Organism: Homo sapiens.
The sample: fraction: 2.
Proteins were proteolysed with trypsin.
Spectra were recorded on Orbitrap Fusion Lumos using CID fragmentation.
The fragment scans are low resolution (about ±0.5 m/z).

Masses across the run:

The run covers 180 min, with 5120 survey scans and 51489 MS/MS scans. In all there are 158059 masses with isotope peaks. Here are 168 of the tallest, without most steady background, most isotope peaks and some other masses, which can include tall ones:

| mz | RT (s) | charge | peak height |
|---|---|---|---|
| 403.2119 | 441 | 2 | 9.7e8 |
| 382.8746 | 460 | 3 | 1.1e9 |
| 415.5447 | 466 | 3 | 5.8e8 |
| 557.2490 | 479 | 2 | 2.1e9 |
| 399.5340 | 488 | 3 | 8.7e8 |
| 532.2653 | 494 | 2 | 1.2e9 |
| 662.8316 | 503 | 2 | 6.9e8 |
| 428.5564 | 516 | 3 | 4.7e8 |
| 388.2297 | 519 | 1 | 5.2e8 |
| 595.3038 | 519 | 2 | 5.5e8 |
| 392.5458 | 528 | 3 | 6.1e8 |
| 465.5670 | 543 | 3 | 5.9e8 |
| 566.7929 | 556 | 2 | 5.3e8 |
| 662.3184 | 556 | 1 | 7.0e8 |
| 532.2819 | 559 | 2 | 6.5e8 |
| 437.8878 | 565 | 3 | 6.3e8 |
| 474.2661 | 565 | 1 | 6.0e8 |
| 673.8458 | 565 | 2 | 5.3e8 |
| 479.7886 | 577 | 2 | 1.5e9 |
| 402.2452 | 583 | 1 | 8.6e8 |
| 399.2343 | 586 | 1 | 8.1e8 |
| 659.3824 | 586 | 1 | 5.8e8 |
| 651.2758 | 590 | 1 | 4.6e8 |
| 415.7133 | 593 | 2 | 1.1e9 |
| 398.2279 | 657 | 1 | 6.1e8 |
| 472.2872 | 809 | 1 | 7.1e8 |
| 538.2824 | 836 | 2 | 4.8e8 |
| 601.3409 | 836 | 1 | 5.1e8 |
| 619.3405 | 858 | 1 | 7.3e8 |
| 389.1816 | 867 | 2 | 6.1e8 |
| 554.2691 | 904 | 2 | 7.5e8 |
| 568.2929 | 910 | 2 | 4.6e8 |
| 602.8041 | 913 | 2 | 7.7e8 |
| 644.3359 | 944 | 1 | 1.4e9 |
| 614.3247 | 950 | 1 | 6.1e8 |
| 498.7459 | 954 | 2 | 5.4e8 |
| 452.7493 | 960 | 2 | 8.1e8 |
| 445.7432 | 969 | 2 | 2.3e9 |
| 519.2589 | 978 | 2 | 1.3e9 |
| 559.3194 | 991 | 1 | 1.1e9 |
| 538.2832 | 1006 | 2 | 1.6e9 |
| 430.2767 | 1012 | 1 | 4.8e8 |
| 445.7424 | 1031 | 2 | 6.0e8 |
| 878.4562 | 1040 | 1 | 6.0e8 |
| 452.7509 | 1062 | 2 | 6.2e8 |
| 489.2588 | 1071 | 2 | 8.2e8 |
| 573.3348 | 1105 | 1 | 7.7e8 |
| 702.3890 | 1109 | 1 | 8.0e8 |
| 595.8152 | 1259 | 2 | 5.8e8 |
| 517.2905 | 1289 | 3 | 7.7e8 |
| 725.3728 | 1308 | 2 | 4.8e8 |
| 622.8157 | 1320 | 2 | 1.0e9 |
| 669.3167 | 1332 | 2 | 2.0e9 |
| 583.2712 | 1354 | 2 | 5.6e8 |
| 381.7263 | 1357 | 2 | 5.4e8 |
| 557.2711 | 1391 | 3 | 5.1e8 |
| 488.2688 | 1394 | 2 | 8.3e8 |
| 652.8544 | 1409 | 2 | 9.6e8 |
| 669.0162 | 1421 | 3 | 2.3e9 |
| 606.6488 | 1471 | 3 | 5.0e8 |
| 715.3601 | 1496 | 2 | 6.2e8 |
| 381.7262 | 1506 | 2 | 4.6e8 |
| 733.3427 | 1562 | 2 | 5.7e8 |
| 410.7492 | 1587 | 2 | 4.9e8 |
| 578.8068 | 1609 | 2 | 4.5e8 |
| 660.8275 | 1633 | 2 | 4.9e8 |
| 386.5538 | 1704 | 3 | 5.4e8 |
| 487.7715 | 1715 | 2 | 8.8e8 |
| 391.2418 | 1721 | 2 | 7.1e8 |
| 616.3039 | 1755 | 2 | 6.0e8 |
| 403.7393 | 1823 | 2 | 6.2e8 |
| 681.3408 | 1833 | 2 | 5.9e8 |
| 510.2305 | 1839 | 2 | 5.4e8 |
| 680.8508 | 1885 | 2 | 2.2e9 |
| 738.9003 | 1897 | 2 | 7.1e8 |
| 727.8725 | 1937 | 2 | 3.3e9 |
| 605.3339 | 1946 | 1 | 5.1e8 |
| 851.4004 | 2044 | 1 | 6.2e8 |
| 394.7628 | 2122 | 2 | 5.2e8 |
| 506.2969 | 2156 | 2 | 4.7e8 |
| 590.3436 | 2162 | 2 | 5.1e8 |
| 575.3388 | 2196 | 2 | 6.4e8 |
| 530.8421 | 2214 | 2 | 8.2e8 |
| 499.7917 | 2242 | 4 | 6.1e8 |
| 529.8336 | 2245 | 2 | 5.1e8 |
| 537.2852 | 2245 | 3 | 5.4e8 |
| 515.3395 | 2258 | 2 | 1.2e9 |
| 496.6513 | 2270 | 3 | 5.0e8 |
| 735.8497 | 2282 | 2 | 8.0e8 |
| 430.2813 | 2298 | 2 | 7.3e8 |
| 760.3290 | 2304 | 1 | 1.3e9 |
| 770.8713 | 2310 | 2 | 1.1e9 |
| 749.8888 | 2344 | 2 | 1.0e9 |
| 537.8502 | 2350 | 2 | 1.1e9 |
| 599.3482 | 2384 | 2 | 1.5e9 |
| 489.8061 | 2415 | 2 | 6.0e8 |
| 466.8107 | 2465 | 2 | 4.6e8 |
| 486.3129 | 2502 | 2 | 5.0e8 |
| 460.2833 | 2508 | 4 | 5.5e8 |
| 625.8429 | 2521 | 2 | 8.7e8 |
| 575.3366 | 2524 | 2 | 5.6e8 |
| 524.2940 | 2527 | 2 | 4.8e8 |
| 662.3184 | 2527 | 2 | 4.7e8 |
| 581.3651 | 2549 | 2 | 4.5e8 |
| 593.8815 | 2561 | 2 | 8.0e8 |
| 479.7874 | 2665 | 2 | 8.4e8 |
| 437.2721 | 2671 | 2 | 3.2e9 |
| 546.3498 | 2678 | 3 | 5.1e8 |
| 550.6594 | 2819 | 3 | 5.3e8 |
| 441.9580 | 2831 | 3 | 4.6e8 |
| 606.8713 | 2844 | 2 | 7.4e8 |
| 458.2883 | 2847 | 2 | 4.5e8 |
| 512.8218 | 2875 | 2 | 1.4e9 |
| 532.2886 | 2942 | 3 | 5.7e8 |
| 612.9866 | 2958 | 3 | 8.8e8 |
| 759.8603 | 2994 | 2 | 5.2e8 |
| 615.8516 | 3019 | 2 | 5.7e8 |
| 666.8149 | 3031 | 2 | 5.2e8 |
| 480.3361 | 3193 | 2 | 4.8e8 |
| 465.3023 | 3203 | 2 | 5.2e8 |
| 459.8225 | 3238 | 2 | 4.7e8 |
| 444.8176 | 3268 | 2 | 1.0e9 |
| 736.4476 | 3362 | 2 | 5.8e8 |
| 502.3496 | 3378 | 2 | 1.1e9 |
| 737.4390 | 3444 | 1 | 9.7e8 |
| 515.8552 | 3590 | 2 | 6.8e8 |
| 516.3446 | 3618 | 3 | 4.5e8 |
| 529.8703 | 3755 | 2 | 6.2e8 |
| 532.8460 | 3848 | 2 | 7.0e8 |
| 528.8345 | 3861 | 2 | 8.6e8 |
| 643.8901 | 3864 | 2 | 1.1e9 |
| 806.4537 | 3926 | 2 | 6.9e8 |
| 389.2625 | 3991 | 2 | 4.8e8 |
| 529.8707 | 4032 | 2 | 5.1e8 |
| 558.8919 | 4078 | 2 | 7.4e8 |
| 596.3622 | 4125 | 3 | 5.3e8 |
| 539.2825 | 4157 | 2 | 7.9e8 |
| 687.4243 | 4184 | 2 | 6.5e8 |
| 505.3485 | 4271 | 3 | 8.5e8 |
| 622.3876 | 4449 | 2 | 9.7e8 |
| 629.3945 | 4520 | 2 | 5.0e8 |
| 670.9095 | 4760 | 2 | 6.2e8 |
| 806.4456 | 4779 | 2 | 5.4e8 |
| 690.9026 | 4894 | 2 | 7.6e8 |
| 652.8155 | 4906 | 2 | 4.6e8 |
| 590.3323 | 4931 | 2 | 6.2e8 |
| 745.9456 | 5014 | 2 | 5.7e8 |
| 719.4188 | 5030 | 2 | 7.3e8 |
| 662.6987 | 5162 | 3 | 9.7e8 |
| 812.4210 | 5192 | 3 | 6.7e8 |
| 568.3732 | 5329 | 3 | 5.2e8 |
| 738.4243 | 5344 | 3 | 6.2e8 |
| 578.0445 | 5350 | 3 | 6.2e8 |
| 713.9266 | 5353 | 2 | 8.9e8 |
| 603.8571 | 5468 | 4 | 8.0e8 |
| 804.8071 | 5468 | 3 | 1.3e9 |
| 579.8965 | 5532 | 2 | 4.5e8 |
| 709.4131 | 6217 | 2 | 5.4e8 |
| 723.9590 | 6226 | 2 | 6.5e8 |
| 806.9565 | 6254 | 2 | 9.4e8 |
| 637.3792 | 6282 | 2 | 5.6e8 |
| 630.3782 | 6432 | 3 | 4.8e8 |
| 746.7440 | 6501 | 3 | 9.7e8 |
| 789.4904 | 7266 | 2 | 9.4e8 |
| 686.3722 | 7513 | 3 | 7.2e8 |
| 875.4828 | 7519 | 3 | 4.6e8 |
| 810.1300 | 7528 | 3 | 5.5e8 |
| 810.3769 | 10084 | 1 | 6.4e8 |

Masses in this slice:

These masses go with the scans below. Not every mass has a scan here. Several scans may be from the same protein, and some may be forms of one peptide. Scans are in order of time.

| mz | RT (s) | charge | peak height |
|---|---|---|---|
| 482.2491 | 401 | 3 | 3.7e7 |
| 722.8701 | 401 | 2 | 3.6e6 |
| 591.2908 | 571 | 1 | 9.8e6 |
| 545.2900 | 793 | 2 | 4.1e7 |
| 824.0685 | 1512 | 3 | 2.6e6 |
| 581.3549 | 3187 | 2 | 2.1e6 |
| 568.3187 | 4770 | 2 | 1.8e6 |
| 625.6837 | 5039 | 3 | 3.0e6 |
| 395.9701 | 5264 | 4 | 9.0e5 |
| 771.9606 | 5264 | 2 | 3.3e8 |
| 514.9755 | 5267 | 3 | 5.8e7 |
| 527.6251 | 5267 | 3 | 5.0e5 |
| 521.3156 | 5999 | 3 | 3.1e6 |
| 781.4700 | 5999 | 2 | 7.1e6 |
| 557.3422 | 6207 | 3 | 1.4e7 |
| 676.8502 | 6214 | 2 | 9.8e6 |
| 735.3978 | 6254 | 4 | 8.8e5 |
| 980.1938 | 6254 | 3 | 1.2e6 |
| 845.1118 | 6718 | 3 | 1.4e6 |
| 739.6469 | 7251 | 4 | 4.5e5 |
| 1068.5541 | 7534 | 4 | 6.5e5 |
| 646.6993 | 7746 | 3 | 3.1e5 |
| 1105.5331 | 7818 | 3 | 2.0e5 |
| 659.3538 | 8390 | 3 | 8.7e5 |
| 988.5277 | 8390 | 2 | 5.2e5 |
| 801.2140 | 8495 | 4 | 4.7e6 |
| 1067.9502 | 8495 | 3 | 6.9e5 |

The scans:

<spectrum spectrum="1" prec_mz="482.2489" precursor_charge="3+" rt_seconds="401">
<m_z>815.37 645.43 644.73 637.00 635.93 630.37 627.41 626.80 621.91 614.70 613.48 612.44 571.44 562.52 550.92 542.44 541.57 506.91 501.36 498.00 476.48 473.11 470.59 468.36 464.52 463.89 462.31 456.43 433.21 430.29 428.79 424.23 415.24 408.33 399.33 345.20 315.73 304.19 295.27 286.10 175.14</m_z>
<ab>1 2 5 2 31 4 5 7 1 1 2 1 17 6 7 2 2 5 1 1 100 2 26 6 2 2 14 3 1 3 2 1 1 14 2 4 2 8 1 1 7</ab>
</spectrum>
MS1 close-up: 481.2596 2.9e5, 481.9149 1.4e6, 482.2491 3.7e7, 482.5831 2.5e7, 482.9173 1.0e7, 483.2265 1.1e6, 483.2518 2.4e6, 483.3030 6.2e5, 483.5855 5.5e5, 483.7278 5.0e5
Explained peaks: 175.14 [y1 +R], 304.19 [y2 +E], 408.33 [y6^2+], 550.92 [y8^2+ +RE], 345.20 [b1 +[TMT6plex]-D], 630.37 [b3 +RE], 428.79 [b5^2+ +PE], 506.91 [b6^2+ +R], 571.44 [b7^2+ +E], 635.93 [b8^2+ +E], 562.52 [b7-H2O^2+], 626.80 [b8-H2O^2+], 476.48 [p-H2O^3+]
Best match: [TMT6plex]-DREPEREER
Est. probability: 99%

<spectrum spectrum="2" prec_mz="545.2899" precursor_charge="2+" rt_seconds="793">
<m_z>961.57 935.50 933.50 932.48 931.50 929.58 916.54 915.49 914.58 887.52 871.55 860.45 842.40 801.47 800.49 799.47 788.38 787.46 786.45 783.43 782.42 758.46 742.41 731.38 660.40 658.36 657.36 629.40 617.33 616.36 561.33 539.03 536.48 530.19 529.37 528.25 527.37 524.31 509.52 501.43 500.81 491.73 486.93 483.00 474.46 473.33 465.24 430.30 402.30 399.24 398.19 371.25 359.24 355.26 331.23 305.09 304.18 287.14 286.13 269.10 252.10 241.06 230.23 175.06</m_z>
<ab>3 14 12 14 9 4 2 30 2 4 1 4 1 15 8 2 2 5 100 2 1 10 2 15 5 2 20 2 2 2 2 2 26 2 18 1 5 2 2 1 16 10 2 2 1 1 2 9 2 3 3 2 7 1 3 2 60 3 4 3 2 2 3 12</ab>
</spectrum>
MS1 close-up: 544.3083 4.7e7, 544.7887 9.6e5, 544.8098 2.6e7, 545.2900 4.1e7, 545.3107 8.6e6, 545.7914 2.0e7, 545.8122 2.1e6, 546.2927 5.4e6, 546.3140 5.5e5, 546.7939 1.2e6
Explained peaks: 175.06 [y1 +R], 304.18 [y2 +E], 561.33 [y4 +QE], 660.40 [y5 +V], 731.38 [y6 +A], 359.24 [b1 +[TMT6plex]-E], 430.30 [b2 +A], 529.37 [b3 +V], 657.36 [b4 +Q], 786.45 [b5 +E], 915.49 [b6 +E], 286.13 [y2-H2O], 331.23 [a1], 758.46 [a5], 887.52 [a6], 536.48 [p-H2O^2+], 530.19 [b3 13C], 658.36 [b4 13C], 787.46 [b5 13C], 916.54 [b6 13C]
Best match: [TMT6plex]-EAVQEER
Est. probability: 98%

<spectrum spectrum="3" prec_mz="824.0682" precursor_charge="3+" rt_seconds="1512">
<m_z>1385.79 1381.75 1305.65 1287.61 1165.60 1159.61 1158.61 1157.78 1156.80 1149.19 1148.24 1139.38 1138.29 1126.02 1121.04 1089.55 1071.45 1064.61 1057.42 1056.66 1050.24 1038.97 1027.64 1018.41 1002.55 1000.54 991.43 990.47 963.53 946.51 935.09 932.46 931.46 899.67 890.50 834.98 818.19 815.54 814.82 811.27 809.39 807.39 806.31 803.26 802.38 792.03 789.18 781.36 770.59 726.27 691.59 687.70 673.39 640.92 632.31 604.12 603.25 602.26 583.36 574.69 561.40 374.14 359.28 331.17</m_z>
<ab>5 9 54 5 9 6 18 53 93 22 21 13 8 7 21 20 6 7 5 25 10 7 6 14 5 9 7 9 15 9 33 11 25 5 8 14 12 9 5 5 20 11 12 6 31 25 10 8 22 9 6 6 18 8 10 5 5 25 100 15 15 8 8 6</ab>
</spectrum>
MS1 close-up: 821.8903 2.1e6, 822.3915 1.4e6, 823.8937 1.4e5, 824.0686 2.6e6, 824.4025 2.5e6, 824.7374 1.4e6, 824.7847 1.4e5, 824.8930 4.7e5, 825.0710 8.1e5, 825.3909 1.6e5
Explained peaks: 963.53 [y6], 1064.61 [y7 +T], 1165.60 [y8 +T], 583.36 [y8^2+], 640.92 [y9^2+ +D], 1381.75 [y10 +T], 691.59 [y10^2+], 770.59 [y12^2+ +SA], 834.98 [y13^2+ +E], 899.67 [y14^2+ +E], 935.09 [y15^2+ +A], 1056.66 [y18^2+ +GGE], 359.28 [b1 +[TMT6plex]-E], 602.26 [b4 +GGE], 673.39 [b5 +A], 802.38 [b6 +E], 931.46 [b7 +E], 1018.41 [b8 +S], 1089.55 [b9 +A], 1305.65 [b11 +TD], 946.51 [y6-NH3], 890.50 [y14-H2O^2+], 1000.54 [b8-H2O], 1071.45 [b9-H2O], 1287.61 [b11-H2O], 331.17 [a1], 990.47 [a8 or y16-H2O^2+], 818.19 [p-H2O^3+], 603.25 [b4 13C], 803.26 [b6 13C], 932.46 [b7 13C]
Best match: [TMT6plex]-EGGEAEESATDTTSETNK[TMT6plex]R
Est. probability: 99%

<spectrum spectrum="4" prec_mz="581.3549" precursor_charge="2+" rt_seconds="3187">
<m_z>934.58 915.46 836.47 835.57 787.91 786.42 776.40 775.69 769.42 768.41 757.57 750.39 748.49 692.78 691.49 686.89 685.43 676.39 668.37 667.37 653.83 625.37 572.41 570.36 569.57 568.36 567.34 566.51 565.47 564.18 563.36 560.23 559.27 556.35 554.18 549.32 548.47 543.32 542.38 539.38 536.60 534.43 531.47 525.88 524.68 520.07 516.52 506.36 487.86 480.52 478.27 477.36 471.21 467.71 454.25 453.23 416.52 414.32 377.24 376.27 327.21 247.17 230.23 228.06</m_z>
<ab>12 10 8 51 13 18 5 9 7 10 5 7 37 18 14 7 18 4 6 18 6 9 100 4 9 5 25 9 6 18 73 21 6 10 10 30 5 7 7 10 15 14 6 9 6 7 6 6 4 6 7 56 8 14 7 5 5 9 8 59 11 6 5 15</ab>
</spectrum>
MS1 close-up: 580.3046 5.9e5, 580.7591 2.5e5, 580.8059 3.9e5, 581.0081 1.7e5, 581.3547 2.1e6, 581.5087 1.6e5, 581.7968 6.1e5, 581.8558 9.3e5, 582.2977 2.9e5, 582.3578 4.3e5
Explained peaks: 376.27 [y1 +K[TMT6plex]], 477.36 [y2 +T], 691.49 [y4 +LT], 748.49 [y5 +G], 835.57 [y6 +S], 934.58 [y7 +V], 467.71 [y7^2+], 228.06 [b2 +IN], 327.21 [b3 +V], 414.32 [b4 +S], 471.21 [b5 +G], 685.43 [b7 +LT], 786.42 [b8 +T], 453.23 [b5-H2O], 454.25 [b5-NH3], 567.34 [b6-NH3], 667.37 [b7-H2O], 768.41 [b8-H2O], 556.35 [a6], 572.41 [p-H2O^2+], 377.24 [y1 13C], 478.27 [y2 13C], 568.36 [b6-NH3 13C], 836.47 [y6 13C]
Best match: INVSGLTTK[TMT6plex]
Est. probability: 99%

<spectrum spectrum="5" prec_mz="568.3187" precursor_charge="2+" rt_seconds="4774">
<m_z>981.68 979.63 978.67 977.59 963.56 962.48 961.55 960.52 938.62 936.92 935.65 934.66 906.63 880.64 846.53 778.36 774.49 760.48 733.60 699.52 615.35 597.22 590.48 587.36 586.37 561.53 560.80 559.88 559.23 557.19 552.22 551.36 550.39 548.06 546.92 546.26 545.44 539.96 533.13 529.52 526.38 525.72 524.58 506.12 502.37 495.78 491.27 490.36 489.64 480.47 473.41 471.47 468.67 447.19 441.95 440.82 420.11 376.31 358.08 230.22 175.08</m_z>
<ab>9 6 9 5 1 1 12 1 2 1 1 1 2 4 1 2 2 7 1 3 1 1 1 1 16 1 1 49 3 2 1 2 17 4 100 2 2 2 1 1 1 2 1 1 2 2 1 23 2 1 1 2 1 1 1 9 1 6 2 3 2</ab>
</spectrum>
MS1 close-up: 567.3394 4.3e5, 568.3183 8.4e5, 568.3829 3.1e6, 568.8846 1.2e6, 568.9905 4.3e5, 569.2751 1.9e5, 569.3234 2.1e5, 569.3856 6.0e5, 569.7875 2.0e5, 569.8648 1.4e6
Explained peaks: 550.39 [y4], 778.36 [y6 +LD], 586.37 [b3 +[TMT6plex]-QLD], 699.52 [b4 +I], 961.55 [b6 +FD], 760.48 [y6-H2O], 559.23 [p-H2O^2+], 551.36 [y4 13C], 587.36 [b3 13C], 962.48 [b6 13C]
Best match: [TMT6plex]-QLDIFDR
Est. probability: 98%

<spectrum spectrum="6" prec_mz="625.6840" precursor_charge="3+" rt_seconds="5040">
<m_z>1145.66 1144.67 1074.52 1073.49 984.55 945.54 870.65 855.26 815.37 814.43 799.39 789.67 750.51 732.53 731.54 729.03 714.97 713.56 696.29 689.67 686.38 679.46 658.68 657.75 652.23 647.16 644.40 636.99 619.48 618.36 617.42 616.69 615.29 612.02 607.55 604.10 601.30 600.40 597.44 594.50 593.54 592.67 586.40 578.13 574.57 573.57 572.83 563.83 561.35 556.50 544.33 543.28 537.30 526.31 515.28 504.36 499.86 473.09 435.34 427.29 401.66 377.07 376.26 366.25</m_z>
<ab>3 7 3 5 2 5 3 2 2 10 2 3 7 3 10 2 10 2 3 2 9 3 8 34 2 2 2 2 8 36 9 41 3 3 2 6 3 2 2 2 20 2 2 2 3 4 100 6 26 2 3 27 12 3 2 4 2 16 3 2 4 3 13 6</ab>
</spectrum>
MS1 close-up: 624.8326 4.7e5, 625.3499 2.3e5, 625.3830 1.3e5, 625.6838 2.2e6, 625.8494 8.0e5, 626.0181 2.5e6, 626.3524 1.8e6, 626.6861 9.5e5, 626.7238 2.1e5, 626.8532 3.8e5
Explained peaks: 376.26 [y1 +K[TMT6plex]], 504.36 [y2 +Q], 561.35 [y3 +G], 618.36 [y4 +G], 731.54 [y5 +I], 366.25 [y5^2+], 401.66 [y6^2+ +A], 814.43 [b5], 945.54 [b6 +M], 473.09 [b6^2+], 1073.49 [b7 +Q], 537.30 [b7^2+], 1144.67 [b8 +A], 572.83 [b8^2+], 657.75 [b10^2+ +IG], 686.38 [b11^2+ +G], 750.51 [b12^2+ +Q], 543.28 [y3-H2O], 600.40 [y4-H2O], 601.30 [y4-NH3], 563.83 [b8-H2O^2+], 377.07 [y1 13C], 619.48 [y4 13C], 732.53 [y5 13C], 815.37 [b5 13C], 1074.52 [b7 13C], 1145.66 [b8 13C]
Best match: [TMT6plex]-VIDQEMQAIGGQK[TMT6plex]
Est. probability: 99%

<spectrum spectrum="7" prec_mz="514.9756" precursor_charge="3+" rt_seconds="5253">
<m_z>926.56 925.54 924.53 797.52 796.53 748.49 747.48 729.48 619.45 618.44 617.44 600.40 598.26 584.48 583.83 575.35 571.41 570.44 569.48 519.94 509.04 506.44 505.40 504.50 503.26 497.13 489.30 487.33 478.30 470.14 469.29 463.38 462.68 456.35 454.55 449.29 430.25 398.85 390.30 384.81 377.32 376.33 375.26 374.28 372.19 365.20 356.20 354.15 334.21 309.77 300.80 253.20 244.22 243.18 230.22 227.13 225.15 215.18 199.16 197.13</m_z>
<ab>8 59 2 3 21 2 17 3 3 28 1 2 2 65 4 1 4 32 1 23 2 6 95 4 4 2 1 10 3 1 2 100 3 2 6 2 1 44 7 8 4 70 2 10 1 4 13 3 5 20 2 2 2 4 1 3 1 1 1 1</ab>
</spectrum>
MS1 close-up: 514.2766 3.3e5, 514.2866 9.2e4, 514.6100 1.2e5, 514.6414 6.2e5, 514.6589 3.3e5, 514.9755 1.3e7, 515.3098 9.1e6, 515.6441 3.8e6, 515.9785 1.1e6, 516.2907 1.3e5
Explained peaks: 376.33 [y1 +K[TMT6plex]], 505.40 [y2 +E], 618.44 [y3 +I], 309.77 [y3^2+], 747.48 [y4 +E], 374.28 [y4^2+], 456.35 [b2 +[TMT6plex]-IL], 570.44 [b3 +N], 334.21 [b4^2+ +P], 796.53 [b5 +E], 398.85 [b5^2+], 925.54 [b6 +E], 463.38 [b6^2+], 519.94 [b7^2+ +I], 584.48 [b8^2+ +E], 600.40 [y3-H2O], 729.48 [y4-H2O], 478.30 [y6-H2O^2+], 487.33 [y6^2+ or y2-H2O], 377.32 [y1 13C], 506.44 [y2 13C], 571.41 [b3 13C], 619.45 [y3 13C], 748.49 [y4 13C], 797.52 [b5 13C], 926.56 [b6 13C]
Best match: [TMT6plex]-ILNPEEIEK[TMT6plex]
Est. probability: 99%

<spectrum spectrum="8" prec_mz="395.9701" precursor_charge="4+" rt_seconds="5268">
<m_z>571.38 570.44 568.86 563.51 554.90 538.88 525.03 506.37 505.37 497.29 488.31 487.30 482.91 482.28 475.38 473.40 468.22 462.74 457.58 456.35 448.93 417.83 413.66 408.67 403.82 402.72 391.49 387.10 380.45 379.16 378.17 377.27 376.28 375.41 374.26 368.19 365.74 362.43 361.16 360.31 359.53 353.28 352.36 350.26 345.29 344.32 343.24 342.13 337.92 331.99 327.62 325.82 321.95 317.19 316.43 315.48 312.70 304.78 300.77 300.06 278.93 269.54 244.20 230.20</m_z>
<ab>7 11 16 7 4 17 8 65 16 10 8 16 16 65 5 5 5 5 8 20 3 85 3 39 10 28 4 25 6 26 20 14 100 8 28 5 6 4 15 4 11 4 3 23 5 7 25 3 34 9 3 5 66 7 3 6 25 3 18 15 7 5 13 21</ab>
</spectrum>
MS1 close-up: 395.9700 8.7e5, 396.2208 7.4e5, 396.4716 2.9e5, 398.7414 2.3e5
Against scan 7, this peptide measures about 37.95 Da heavier. The peaks in common include scan 7's b2, b3, y1, y2 and y4^2+. Moved by the same mass, divided by the ion's charge: scan 7's b5^2+ to 417.83, b6^2+ to 482.28, b7^2+ to 538.88.
Explained peaks: 376.28 [y1 +K[TMT6plex]], 505.37 [y2 +E], 374.26 [y4^2+ +EI], 506.37 [y6^2+ +PE[Cation:Ca]], 343.24 [b1 +[TMT6plex]-I], 456.35 [b2 +L], 570.44 [b3 +N], 417.83 [b5^2+ +PE[Cation:Ca]], 482.28 [b6^2+ +E], 538.88 [b7^2+ +I], 487.30 [y2-H2O], 408.67 [b5-H2O^2+], 377.27 [y1 13C]
Best match: [TMT6plex]-ILNPEEIEK[TMT6plex] + a calcium ion in place of two protons (+37.947 Da) (site open)
Est. probability: 90%

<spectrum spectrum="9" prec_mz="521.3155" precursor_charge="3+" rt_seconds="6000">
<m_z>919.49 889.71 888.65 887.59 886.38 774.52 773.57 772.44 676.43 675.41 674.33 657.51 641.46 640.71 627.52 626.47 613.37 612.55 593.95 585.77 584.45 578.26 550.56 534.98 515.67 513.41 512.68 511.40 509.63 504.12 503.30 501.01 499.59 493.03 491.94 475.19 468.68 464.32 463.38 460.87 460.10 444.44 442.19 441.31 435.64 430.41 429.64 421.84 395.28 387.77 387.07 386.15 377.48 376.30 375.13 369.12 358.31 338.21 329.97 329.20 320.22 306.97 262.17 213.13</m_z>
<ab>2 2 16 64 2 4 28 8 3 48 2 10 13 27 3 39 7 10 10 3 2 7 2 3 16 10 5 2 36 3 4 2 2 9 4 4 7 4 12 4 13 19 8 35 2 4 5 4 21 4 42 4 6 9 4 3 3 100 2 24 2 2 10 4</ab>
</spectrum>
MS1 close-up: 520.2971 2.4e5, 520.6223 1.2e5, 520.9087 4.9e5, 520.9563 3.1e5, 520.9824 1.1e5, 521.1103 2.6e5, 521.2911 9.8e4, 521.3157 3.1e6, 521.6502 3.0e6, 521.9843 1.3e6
Explained peaks: 376.30 [y1 +K[TMT6plex]], 463.38 [y2 +S], 675.41 [y4 +PD], 338.21 [y4^2+], 395.28 [y5^2+ +N], 513.41 [b3 +[TMT6plex]-AIV], 626.47 [b4 +L], 773.57 [b5 +F], 387.07 [b5^2+], 887.59 [b6 +N], 444.44 [b6^2+], 493.03 [b7^2+ +P], 593.95 [b9^2+ +DS], 358.31 [y1-H2O], 657.51 [y4-H2O], 772.44 [y5-NH3], 919.49 [y6-NH3], 515.67 [p-H2O^3+], 464.32 [y2 13C], 627.52 [b4 13C], 676.43 [y4 13C], 774.52 [b5 13C], 888.65 [b6 13C]
Best match: [TMT6plex]-AIVLFNPDSK[TMT6plex]
Est. probability: 99%

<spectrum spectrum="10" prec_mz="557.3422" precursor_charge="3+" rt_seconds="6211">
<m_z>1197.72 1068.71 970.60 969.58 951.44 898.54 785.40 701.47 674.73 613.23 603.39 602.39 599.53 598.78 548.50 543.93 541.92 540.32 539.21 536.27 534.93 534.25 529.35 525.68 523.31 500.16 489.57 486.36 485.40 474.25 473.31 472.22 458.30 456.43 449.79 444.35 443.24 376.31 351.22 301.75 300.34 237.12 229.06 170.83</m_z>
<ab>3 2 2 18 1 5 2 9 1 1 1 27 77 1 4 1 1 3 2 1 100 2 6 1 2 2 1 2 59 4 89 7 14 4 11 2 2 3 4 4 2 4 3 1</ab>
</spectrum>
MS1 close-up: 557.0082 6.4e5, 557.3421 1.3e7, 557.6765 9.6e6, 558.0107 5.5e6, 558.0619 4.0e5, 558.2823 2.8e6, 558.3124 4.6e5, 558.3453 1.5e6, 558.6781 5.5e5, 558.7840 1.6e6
Explained peaks: 376.31 [y1 +K[TMT6plex]], 473.31 [y2 +P], 237.12 [y2^2+], 602.39 [y3 +E], 301.75 [y3^2+], 701.47 [y4 +V], 351.22 [y4^2+], 443.24 [y6^2+ +LA], 456.43 [b2 +[TMT6plex]-IL], 785.40 [b5 +EAE], 898.54 [b6 +L], 449.79 [b6^2+], 969.58 [b7 +A], 485.40 [b7^2+], 1068.71 [b8 +V], 534.93 [b8^2+], 1197.72 [b9 +E], 599.53 [b9^2+], 534.25 [y8-H2O^2+], 474.25 [y2 13C], 603.39 [y3 13C], 970.60 [b7 13C]
Best match: [TMT6plex]-ILEAELAVEPK[TMT6plex]
Est. probability: 99%

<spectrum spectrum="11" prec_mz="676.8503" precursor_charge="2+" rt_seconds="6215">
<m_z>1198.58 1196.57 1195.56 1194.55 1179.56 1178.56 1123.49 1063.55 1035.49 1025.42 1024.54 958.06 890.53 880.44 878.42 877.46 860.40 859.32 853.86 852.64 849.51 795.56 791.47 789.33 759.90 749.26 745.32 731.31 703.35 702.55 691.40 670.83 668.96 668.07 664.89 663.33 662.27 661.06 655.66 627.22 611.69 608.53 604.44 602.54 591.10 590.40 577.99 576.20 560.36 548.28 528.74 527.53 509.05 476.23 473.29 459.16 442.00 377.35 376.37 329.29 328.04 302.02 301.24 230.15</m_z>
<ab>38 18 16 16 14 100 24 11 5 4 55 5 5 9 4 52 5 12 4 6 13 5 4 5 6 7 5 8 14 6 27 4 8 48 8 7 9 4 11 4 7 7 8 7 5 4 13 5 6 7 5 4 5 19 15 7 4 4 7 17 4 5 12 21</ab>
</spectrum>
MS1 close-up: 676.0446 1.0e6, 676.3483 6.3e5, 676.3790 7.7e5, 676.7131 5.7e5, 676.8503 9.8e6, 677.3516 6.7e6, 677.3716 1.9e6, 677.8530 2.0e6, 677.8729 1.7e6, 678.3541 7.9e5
Explained peaks: 662.27 [y4], 749.26 [y5 +S], 1024.54 [y7 +FQ], 329.29 [b1 +[TMT6plex]-V], 604.44 [b3 +FQ], 691.40 [b4 +S], 1063.55 [b6 +WW], 1178.56 [b7 +D], 459.16 [y3-NH3], 731.31 [y5-H2O], 301.24 [a1], 849.51 [a5], 476.23 [y3 or b2], 859.32 [y6-H2O or b5-H2O], 877.46 [y6 or b5], 668.07 [p-H2O^2+], 1025.42 [y7 13C], 1179.56 [b7 13C]
Best match: [TMT6plex]-VFQSWWDR
Est. probability: 99%

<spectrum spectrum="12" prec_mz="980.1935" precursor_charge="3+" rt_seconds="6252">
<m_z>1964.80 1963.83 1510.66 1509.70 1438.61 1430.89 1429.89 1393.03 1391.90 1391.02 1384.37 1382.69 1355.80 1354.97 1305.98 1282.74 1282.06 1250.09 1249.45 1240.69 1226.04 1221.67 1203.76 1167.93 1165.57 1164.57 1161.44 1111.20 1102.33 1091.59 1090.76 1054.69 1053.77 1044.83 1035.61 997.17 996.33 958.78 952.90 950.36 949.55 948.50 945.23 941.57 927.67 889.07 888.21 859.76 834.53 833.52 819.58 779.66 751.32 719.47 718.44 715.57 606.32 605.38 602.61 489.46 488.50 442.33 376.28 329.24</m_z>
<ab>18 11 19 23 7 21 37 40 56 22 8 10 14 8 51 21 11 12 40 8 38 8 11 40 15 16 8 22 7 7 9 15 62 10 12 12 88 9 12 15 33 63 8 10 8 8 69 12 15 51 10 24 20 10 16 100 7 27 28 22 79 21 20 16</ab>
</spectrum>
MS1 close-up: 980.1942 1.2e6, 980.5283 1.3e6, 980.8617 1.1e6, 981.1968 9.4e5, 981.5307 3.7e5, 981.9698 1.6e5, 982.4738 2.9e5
Explained peaks: 376.28 [y1 +K[TMT6plex]], 488.50 [y4^2+ +K[TMT6plex]EI], 1090.76 [y5 +D], 1203.76 [y6 +L], 602.61 [y6^2+], 1429.89 [y8 +PE], 715.57 [y8^2+], 779.66 [y10^2+ +GA], 859.76 [y11^2+ +C[Carbamidomethyl]], 888.21 [y12^2+ +G], 952.90 [y13^2+ +E], 996.33 [y14^2+ +S], 1053.77 [y15^2+ +D], 1111.20 [y16^2+ +D], 1167.93 [y17^2+ +L], 1249.45 [y18^2+ +Y], 1305.98 [y19^2+ +L], 329.24 [b1 +[TMT6plex]-V], 442.33 [b2 +L], 605.38 [b3 +Y], 718.44 [b4 +L], 833.52 [b5 +D], 948.50 [b6 +D], 1035.61 [b7 +S], 1164.57 [b8 +E], 1221.67 [b9 +G], 1438.61 [b11 +C[Carbamidomethyl]G], 1509.70 [b12 +A], 1963.83 [b16], 1161.44 [b17^2+ +K[TMT6plex]], 1226.04 [b18^2+ +E], 1282.06 [b19^2+ +I], 1102.33 [y16-H2O^2+], 606.32 [b3 13C], 834.53 [b5 13C], 949.55 [b6 13C], 1091.59 [y5 13C], 1430.89 [y8 13C], 1510.66 [b12 13C]
Best match: [TMT6plex]-VLYLDDSEGC[Carbamidomethyl]GAPELDK[TMT6plex]EIK[TMT6plex]
Est. probability: 99%

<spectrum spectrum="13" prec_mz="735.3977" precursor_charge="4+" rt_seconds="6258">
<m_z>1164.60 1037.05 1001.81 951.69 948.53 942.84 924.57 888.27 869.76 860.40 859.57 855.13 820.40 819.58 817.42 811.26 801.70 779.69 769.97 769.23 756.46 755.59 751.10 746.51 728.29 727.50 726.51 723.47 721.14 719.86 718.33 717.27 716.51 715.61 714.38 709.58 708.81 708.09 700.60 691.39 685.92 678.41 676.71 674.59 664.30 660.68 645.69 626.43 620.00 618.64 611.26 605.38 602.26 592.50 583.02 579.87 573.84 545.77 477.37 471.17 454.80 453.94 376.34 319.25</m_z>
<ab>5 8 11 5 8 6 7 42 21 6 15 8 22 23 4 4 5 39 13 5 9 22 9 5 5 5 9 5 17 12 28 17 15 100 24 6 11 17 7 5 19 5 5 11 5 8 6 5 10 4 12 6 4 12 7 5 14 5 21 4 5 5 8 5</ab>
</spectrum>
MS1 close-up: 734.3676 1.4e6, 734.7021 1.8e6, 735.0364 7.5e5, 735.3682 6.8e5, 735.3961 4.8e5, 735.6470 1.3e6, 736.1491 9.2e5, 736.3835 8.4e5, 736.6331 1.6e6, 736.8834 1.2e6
The same neutral mass as scan 12, at another charge and at about the same time. Recurring here: that scan's b3, b4, b6, b8, y1, y8^2+, y10^2+ and y12^2+.
Explained peaks: 376.34 [y1 +K[TMT6plex]], 715.61 [y8^2+], 751.10 [y9^2+ +A], 779.69 [y10^2+ +G], 888.27 [y12^2+ +GC[Carbamidomethyl]], 592.50 [y12^3+], 605.38 [b3 +[TMT6plex]-VLY], 718.33 [b4 +L], 948.53 [b6 +DD], 1164.60 [b8 +SE], 691.39 [b10^2+ +GC[Carbamidomethyl]], 719.86 [b11^2+ +G], 755.59 [b12^2+ +A], 859.57 [y11^2+ or b14-H2O^2+]
Best match: [TMT6plex]-VLYLDDSEGC[Carbamidomethyl]GAPELDK[TMT6plex]EIK[TMT6plex]
Est. probability: 99%

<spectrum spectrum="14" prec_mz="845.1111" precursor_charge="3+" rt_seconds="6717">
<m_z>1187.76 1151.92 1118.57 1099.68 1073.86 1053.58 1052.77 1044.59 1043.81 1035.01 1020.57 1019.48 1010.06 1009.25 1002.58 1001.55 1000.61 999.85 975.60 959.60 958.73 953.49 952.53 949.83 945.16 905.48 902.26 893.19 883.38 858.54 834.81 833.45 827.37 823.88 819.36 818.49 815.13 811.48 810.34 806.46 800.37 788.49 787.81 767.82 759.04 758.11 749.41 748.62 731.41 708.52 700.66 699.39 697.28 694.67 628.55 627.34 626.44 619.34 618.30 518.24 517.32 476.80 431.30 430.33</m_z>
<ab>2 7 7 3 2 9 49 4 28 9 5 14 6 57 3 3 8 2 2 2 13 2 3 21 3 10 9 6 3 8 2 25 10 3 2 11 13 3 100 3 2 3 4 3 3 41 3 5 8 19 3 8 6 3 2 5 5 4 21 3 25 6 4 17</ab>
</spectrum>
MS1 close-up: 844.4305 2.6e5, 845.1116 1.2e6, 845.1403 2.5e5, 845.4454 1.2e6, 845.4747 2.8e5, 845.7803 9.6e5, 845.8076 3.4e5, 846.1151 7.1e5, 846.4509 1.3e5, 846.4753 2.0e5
Explained peaks: 430.33 [y4], 517.32 [y5 +S], 618.30 [y6 +T], 731.41 [y7 +L], 818.49 [y8 +S], 905.48 [y9 +S], 1019.48 [y10 +N], 1118.57 [y11 +V], 952.53 [b6], 476.80 [b6^2+], 1099.68 [b7 +F], 708.52 [b10^2+ +STQ], 758.11 [b11^2+ +V], 815.13 [b12^2+ +N], 858.54 [b13^2+ +S], 902.26 [b14^2+ +S], 958.73 [b15^2+ +L], 1009.25 [b16^2+ +T], 1052.77 [b17^2+ +S], 1043.81 [b17-H2O^2+], 431.30 [y4 13C], 518.24 [y5 13C], 619.34 [y6 13C], 819.36 [y8 13C], 1020.57 [y10 13C]
Best match: [TMT6plex]-HFLPLDFSTQVNSSLTSPTGR
Est. probability: 99%

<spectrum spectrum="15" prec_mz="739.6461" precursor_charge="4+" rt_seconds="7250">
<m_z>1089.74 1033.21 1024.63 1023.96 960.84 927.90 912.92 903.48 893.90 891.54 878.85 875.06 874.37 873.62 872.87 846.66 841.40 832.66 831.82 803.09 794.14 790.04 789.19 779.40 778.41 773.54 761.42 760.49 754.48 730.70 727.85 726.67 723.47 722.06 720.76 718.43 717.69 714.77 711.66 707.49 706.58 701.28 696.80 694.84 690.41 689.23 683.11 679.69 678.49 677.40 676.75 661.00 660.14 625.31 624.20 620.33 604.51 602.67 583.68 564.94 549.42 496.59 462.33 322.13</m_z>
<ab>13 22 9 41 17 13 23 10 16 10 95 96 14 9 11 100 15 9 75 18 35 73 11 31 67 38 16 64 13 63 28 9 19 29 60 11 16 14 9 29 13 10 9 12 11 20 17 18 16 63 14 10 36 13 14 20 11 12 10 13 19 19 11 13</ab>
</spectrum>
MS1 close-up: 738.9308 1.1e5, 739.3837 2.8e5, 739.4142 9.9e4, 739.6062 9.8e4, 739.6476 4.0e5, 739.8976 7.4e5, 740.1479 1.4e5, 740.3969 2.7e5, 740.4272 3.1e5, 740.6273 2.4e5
Explained peaks: 322.13 [y2 +FR], 549.42 [y4 +NI], 620.33 [y5 +A], 677.40 [y6 +G], 778.41 [y7 +T], 891.54 [y8 +L], 790.04 [b12^2+], 846.66 [b13^2+ +I], 875.06 [b14^2+ +G], 903.48 [b15^2+ +G], 1033.21 [b18^2+ +DGS], 1089.74 [b19^2+ +L], 678.49 [y6 13C], 779.40 [y7 13C]
Best match: [TMT6plex]-NLVQHGITNLC[Carbamidomethyl]VIGGDGSLTGANIFR
Est. probability: 99%

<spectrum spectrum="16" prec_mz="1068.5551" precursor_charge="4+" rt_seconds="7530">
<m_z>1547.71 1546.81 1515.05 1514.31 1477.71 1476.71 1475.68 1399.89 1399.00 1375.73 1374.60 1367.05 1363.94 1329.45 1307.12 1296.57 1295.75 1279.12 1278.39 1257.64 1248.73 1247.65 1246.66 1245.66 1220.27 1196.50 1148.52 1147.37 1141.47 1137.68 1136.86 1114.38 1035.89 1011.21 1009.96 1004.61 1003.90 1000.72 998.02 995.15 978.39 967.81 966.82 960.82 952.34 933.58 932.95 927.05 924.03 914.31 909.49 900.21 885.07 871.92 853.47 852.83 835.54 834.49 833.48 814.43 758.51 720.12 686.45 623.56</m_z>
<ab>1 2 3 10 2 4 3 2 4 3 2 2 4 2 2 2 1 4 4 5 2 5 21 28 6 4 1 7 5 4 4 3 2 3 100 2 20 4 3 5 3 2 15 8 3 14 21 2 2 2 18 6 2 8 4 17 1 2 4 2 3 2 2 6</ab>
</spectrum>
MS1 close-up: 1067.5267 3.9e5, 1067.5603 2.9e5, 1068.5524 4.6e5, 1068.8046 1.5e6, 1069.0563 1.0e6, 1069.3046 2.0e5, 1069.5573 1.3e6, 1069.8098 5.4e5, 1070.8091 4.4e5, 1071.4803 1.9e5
Explained peaks: 833.48 [y7], 1245.66 [y11], 1374.60 [y12 +E], 1475.68 [y13 +T], 1000.72 [y19^2+], 1136.86 [b18^2+], 852.83 [b21^3+ +PAD], 871.92 [b22^3+ +G], 909.49 [b23^3+ +L], 1399.00 [b24^2+ +A], 932.95 [b24^3+], 966.82 [b25^3+ +T], 1009.96 [b26^3+ +E], 1003.90 [b26-H2O^3+ or b26-NH3^3+], 834.49 [y7 13C], 1246.66 [y11 13C], 1476.71 [y13 13C]
Best match: [TMT6plex]-RPEAAK[TMT6plex]EEAAWASSSAGNPADGLATEPESVFALDVLR
Est. probability: 99%

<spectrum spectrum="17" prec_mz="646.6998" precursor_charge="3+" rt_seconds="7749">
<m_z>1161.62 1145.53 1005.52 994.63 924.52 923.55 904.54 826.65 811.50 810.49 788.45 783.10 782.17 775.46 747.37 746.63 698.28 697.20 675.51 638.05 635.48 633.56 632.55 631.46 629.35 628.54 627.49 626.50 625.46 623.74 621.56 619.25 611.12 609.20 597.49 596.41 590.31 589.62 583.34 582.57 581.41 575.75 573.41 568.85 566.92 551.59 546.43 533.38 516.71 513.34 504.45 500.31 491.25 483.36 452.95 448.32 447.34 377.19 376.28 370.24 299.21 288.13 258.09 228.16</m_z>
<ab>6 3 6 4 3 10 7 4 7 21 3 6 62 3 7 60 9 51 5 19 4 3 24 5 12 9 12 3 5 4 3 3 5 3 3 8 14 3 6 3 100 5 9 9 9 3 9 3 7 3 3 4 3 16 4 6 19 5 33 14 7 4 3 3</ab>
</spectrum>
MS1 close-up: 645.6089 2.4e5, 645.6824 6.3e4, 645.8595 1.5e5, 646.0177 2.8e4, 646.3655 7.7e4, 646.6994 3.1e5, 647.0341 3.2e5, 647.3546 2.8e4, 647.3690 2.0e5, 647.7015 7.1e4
Explained peaks: 376.28 [y1 +K[TMT6plex]], 447.34 [y2 +A], 546.43 [y3 +V], 675.51 [y4 +E], 788.45 [y5 +L], 632.55 [b9^2+], 697.20 [b10^2+ +E], 746.63 [b11^2+ +V], 782.17 [b12^2+ +A], 377.19 [y1 13C], 448.32 [y2 13C]
Best match: [TMT6plex]-EDLSDLTFLEVAK[TMT6plex]
Est. probability: 98%

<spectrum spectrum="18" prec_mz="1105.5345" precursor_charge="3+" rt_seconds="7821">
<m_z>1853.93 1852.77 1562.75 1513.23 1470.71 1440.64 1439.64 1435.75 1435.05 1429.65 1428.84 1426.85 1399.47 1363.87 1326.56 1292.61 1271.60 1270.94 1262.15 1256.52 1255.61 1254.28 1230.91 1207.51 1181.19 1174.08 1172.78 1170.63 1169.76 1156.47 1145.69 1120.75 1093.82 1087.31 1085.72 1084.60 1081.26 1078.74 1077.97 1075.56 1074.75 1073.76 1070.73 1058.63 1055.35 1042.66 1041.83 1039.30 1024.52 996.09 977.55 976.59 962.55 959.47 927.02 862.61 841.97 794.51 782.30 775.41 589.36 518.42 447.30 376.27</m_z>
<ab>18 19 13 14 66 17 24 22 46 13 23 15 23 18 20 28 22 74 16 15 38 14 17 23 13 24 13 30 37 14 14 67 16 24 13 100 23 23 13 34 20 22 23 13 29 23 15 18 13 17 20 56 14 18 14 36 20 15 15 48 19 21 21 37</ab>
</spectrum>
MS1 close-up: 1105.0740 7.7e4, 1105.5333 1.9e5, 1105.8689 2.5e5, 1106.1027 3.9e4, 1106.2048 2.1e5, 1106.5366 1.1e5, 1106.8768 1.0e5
Explained peaks: 376.27 [y1 +K[TMT6plex]], 447.30 [y2 +A], 518.42 [y3 +A], 589.36 [y4 +A], 775.41 [y6 +GE], 862.61 [y7 +S], 976.59 [y8 +N], 1075.56 [y9 +V], 1181.19 [y21^2+], 794.51 [b4], 1156.47 [b7 +C[Carbamidomethyl]SD], 1255.61 [b8 +V], 1326.56 [b9 +A], 1439.64 [b10 +L], 1852.77 [b14], 927.02 [b14^2+], 1055.35 [b16^2+ +QQ], 1120.75 [b17^2+ +M], 1169.76 [b18^2+ +V], 1270.94 [b20^2+ +NS], 1363.87 [b22^2+ +GE], 1435.05 [b24^2+ +AA], 959.47 [y8-NH3], 1058.63 [y9-NH3], 1399.47 [y24^2+ or b23^2+], 977.55 [y8 13C], 1256.52 [b8 13C], 1440.64 [b10 13C], 1853.93 [b14 13C]
Best match: [TMT6plex]-QC[Carbamidomethyl]FEC[Carbamidomethyl]SDVALNEAVQQMVNSGEAAAK[TMT6plex]
Est. probability: 99%

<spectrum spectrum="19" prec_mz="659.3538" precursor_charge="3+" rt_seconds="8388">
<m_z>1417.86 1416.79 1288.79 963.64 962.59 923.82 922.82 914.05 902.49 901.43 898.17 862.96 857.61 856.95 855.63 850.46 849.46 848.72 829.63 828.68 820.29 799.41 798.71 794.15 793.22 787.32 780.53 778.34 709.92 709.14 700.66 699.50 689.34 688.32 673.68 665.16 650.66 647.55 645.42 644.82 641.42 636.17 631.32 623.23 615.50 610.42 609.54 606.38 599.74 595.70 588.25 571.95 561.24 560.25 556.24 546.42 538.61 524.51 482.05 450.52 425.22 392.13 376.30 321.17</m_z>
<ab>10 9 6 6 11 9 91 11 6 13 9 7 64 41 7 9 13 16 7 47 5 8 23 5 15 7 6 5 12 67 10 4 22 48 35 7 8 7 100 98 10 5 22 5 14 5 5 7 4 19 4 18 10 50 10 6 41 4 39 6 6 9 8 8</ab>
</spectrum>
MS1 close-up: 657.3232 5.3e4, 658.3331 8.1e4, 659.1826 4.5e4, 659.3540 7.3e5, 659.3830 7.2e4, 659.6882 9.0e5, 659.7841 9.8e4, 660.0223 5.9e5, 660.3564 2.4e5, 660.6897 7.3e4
Explained peaks: 321.17 [y3 +GMN], 392.13 [y4 +A], 560.25 [y6 +PA], 631.32 [y7 +A], 688.32 [y8 +G], 787.32 [y9 +V], 901.43 [y10 +N], 778.34 [b5], 849.46 [b6 +A], 962.59 [b7 +I], 595.70 [b9^2+ +LN], 1288.79 [b10 +V], 644.82 [b10^2+], 673.68 [b11^2+ +G], 1416.79 [b12 +A], 709.14 [b12^2+], 793.22 [b14^2+ +PA], 828.68 [b15^2+ +A], 856.95 [b16^2+ +G], 922.82 [b17^2+ +M], 689.34 [y8 13C], 850.46 [b6 13C], 902.49 [y10 13C], 963.64 [b7 13C]
Best match: [TMT6plex]-SNFSLAILNVGAPAAGMN
Est. probability: 90%

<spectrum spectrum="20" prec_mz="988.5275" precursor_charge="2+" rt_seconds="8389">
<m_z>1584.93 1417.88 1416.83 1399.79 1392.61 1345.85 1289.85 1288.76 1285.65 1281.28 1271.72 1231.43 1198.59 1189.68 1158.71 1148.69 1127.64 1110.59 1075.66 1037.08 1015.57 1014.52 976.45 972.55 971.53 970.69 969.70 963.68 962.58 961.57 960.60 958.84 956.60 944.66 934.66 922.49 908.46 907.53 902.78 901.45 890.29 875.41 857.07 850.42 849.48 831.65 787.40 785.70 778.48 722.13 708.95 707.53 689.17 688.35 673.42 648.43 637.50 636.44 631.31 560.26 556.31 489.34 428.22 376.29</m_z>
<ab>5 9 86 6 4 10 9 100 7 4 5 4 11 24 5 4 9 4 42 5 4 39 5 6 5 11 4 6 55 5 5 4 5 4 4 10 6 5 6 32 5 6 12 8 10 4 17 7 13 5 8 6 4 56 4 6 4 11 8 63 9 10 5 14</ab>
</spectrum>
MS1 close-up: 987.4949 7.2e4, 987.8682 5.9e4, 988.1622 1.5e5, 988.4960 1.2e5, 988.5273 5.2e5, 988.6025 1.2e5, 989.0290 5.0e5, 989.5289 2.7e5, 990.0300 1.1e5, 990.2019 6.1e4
Same neutral mass as scan 19, at another charge and at about the same time. Recurring here: that scan's b7, b10, b12, y6, y7, y8, y9 and y10.
Explained peaks: 560.26 [y6], 631.31 [y7 +A], 688.35 [y8 +G], 787.40 [y9 +V], 901.45 [y10 +N], 1014.52 [y11 +L], 1127.64 [y12 +I], 1198.59 [y13 +A], 778.48 [b5], 849.48 [b6 +A], 962.58 [b7 +I], 1075.66 [b8 +L], 1189.68 [b9 +N], 1288.76 [b10 +V], 1345.85 [b11 +G], 1416.83 [b12 +A], 1584.93 [b14 +PA], 1110.59 [y12-NH3], 648.43 [b4-NH3], 944.66 [b7-H2O], 1271.72 [b10-NH3], 1399.79 [b12-NH3], 934.66 [a7], 689.17 [y8 13C], 963.68 [b7 13C], 1015.57 [y11 13C], 1289.85 [b10 13C], 1417.88 [b12 13C]
Best match: [TMT6plex]-SNFSLAILNVGAPAAGMN
Est. probability: 99%

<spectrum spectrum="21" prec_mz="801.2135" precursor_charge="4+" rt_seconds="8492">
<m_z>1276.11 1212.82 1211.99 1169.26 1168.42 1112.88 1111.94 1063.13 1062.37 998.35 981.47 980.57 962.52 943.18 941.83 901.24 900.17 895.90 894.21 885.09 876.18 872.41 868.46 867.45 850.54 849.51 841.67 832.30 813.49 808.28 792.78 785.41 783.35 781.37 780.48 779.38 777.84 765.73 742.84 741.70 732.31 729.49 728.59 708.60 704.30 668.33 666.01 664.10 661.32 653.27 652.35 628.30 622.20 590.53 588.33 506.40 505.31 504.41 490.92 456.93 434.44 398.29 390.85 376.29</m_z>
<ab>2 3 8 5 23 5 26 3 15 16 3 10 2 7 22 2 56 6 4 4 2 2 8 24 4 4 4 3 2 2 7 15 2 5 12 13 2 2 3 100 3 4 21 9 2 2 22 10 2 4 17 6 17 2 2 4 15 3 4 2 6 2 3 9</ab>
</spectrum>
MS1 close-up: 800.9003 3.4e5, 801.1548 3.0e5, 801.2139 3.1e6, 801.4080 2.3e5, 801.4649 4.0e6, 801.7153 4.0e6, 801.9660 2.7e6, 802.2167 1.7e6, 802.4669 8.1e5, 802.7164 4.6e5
Explained peaks: 376.29 [y1 +K[TMT6plex]], 505.31 [y2 +E], 652.35 [y3 +M[Oxidation]], 390.85 [y4^2+ +Q], 867.45 [y5 +S], 980.57 [y6 +L], 490.92 [y6^2+], 813.49 [b6], 664.10 [b9^2+ +VGK[TMT6plex]], 728.59 [b10^2+ +E], 841.67 [b12^2+ +PE], 885.09 [b13^2+ +S], 941.83 [b14^2+ +I], 998.35 [b15^2+ +L], 1062.37 [b16^2+ +Q], 1111.94 [b17^2+ +V], 1168.42 [b18^2+ +L], 900.17 [b21^3+ +SQM[Oxidation]], 849.51 [y5-H2O], 506.40 [y2 13C], 653.27 [y3 13C], 868.46 [y5 13C], 981.47 [y6 13C]
Best match: [TMT6plex]-VGNLTVVGK[TMT6plex]EPESILQVLSQM[Oxidation]EK[TMT6plex]
Est. probability: 99%

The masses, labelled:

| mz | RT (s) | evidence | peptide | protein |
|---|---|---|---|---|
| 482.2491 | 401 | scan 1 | [TMT6plex]-DREPEREER | EPN3 |
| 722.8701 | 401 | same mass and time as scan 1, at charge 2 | [TMT6plex]-DREPEREER | EPN3 |
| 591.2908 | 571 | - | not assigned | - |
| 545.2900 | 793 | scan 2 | [TMT6plex]-EAVQEER | RXRA (or a close relative) |
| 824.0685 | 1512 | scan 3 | [TMT6plex]-EGGEAEESATDTTSETNK[TMT6plex]R | PAG1 |
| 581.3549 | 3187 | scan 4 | INVSGLTTK[TMT6plex] | GOT1 |
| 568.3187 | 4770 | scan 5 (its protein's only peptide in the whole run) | [TMT6plex]-QLDIFDR | CEP290 (rests on one peptide) |
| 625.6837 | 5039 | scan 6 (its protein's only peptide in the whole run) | [TMT6plex]-VIDQEMQAIGGQK[TMT6plex] | PARS2 (rests on one peptide) |
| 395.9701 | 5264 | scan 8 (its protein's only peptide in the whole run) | [TMT6plex]-ILNPEEIEK[TMT6plex] + a calcium ion in place of two protons (+37.947 Da) (site open) | PSMA7 (rests on one peptide) |
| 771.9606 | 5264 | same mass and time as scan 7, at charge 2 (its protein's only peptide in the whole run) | [TMT6plex]-ILNPEEIEK[TMT6plex] | PSMA7 (rests on one peptide) |
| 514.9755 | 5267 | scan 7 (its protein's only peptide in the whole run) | [TMT6plex]-ILNPEEIEK[TMT6plex] | PSMA7 (rests on one peptide) |
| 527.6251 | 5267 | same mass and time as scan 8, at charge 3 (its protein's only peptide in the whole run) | [TMT6plex]-ILNPEEIEK[TMT6plex] + a calcium ion in place of two protons (+37.947 Da) (site open) | PSMA7 (rests on one peptide) |
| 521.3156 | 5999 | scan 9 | [TMT6plex]-AIVLFNPDSK[TMT6plex] | RXRA |
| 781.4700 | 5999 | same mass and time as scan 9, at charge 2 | [TMT6plex]-AIVLFNPDSK[TMT6plex] | RXRA |
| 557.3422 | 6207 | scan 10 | [TMT6plex]-ILEAELAVEPK[TMT6plex] | RXRA (or a close relative) |
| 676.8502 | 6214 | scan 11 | [TMT6plex]-VFQSWWDR | BAD |
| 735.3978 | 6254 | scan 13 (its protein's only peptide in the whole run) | [TMT6plex]-VLYLDDSEGC[Carbamidomethyl]GAPELDK[TMT6plex]EIK[TMT6plex] | TOB2 (rests on one peptide) |
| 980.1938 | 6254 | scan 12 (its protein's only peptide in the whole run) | [TMT6plex]-VLYLDDSEGC[Carbamidomethyl]GAPELDK[TMT6plex]EIK[TMT6plex] | TOB2 (rests on one peptide) |
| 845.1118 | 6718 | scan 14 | [TMT6plex]-HFLPLDFSTQVNSSLTSPTGR | RXRA |
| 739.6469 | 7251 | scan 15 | [TMT6plex]-NLVQHGITNLC[Carbamidomethyl]VIGGDGSLTGANIFR | PFKL |
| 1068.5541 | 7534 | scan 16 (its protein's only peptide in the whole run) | [TMT6plex]-RPEAAK[TMT6plex]EEAAWASSSAGNPADGLATEPESVFALDVLR | SURF6 (rests on one peptide) |
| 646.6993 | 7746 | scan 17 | [TMT6plex]-EDLSDLTFLEVAK[TMT6plex] | BRCA2 |
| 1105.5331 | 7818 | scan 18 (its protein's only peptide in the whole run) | [TMT6plex]-QC[Carbamidomethyl]FEC[Carbamidomethyl]SDVALNEAVQQMVNSGEAAAK[TMT6plex] | CABIN1 (rests on one peptide) |
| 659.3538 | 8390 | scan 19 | [TMT6plex]-SNFSLAILNVGAPAAGMN | PFKL |
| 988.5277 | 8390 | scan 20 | [TMT6plex]-SNFSLAILNVGAPAAGMN | PFKL |
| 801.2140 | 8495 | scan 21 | [TMT6plex]-VGNLTVVGK[TMT6plex]EPESILQVLSQM[Oxidation]EK[TMT6plex] | GOT1 |
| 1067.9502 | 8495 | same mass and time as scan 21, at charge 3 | [TMT6plex]-VGNLTVVGK[TMT6plex]EPESILQVLSQM[Oxidation]EK[TMT6plex] | GOT1 |

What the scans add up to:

- Scans 2, 9, 10 and 14: 4 peptides of Retinoic acid receptor RXR-alpha (RXRA, P19793). These scans cover residues 5-25, 203-209, 235-245 and 372-381 of its 462 residues. 2 of the peptides could also come from a close relative.
- Scans 4 and 21: 2 peptides of Aspartate aminotransferase, cytoplasmic (GOT1, P17174). These scans cover residues 268-290 and 388-396 of its 413 residues.
- Scans 15, 19 and 20: 2 peptides of ATP-dependent 6-phosphofructokinase, liver type (PFKL, P17858). These scans cover residues 104-129 and 398-415 of its 780 residues.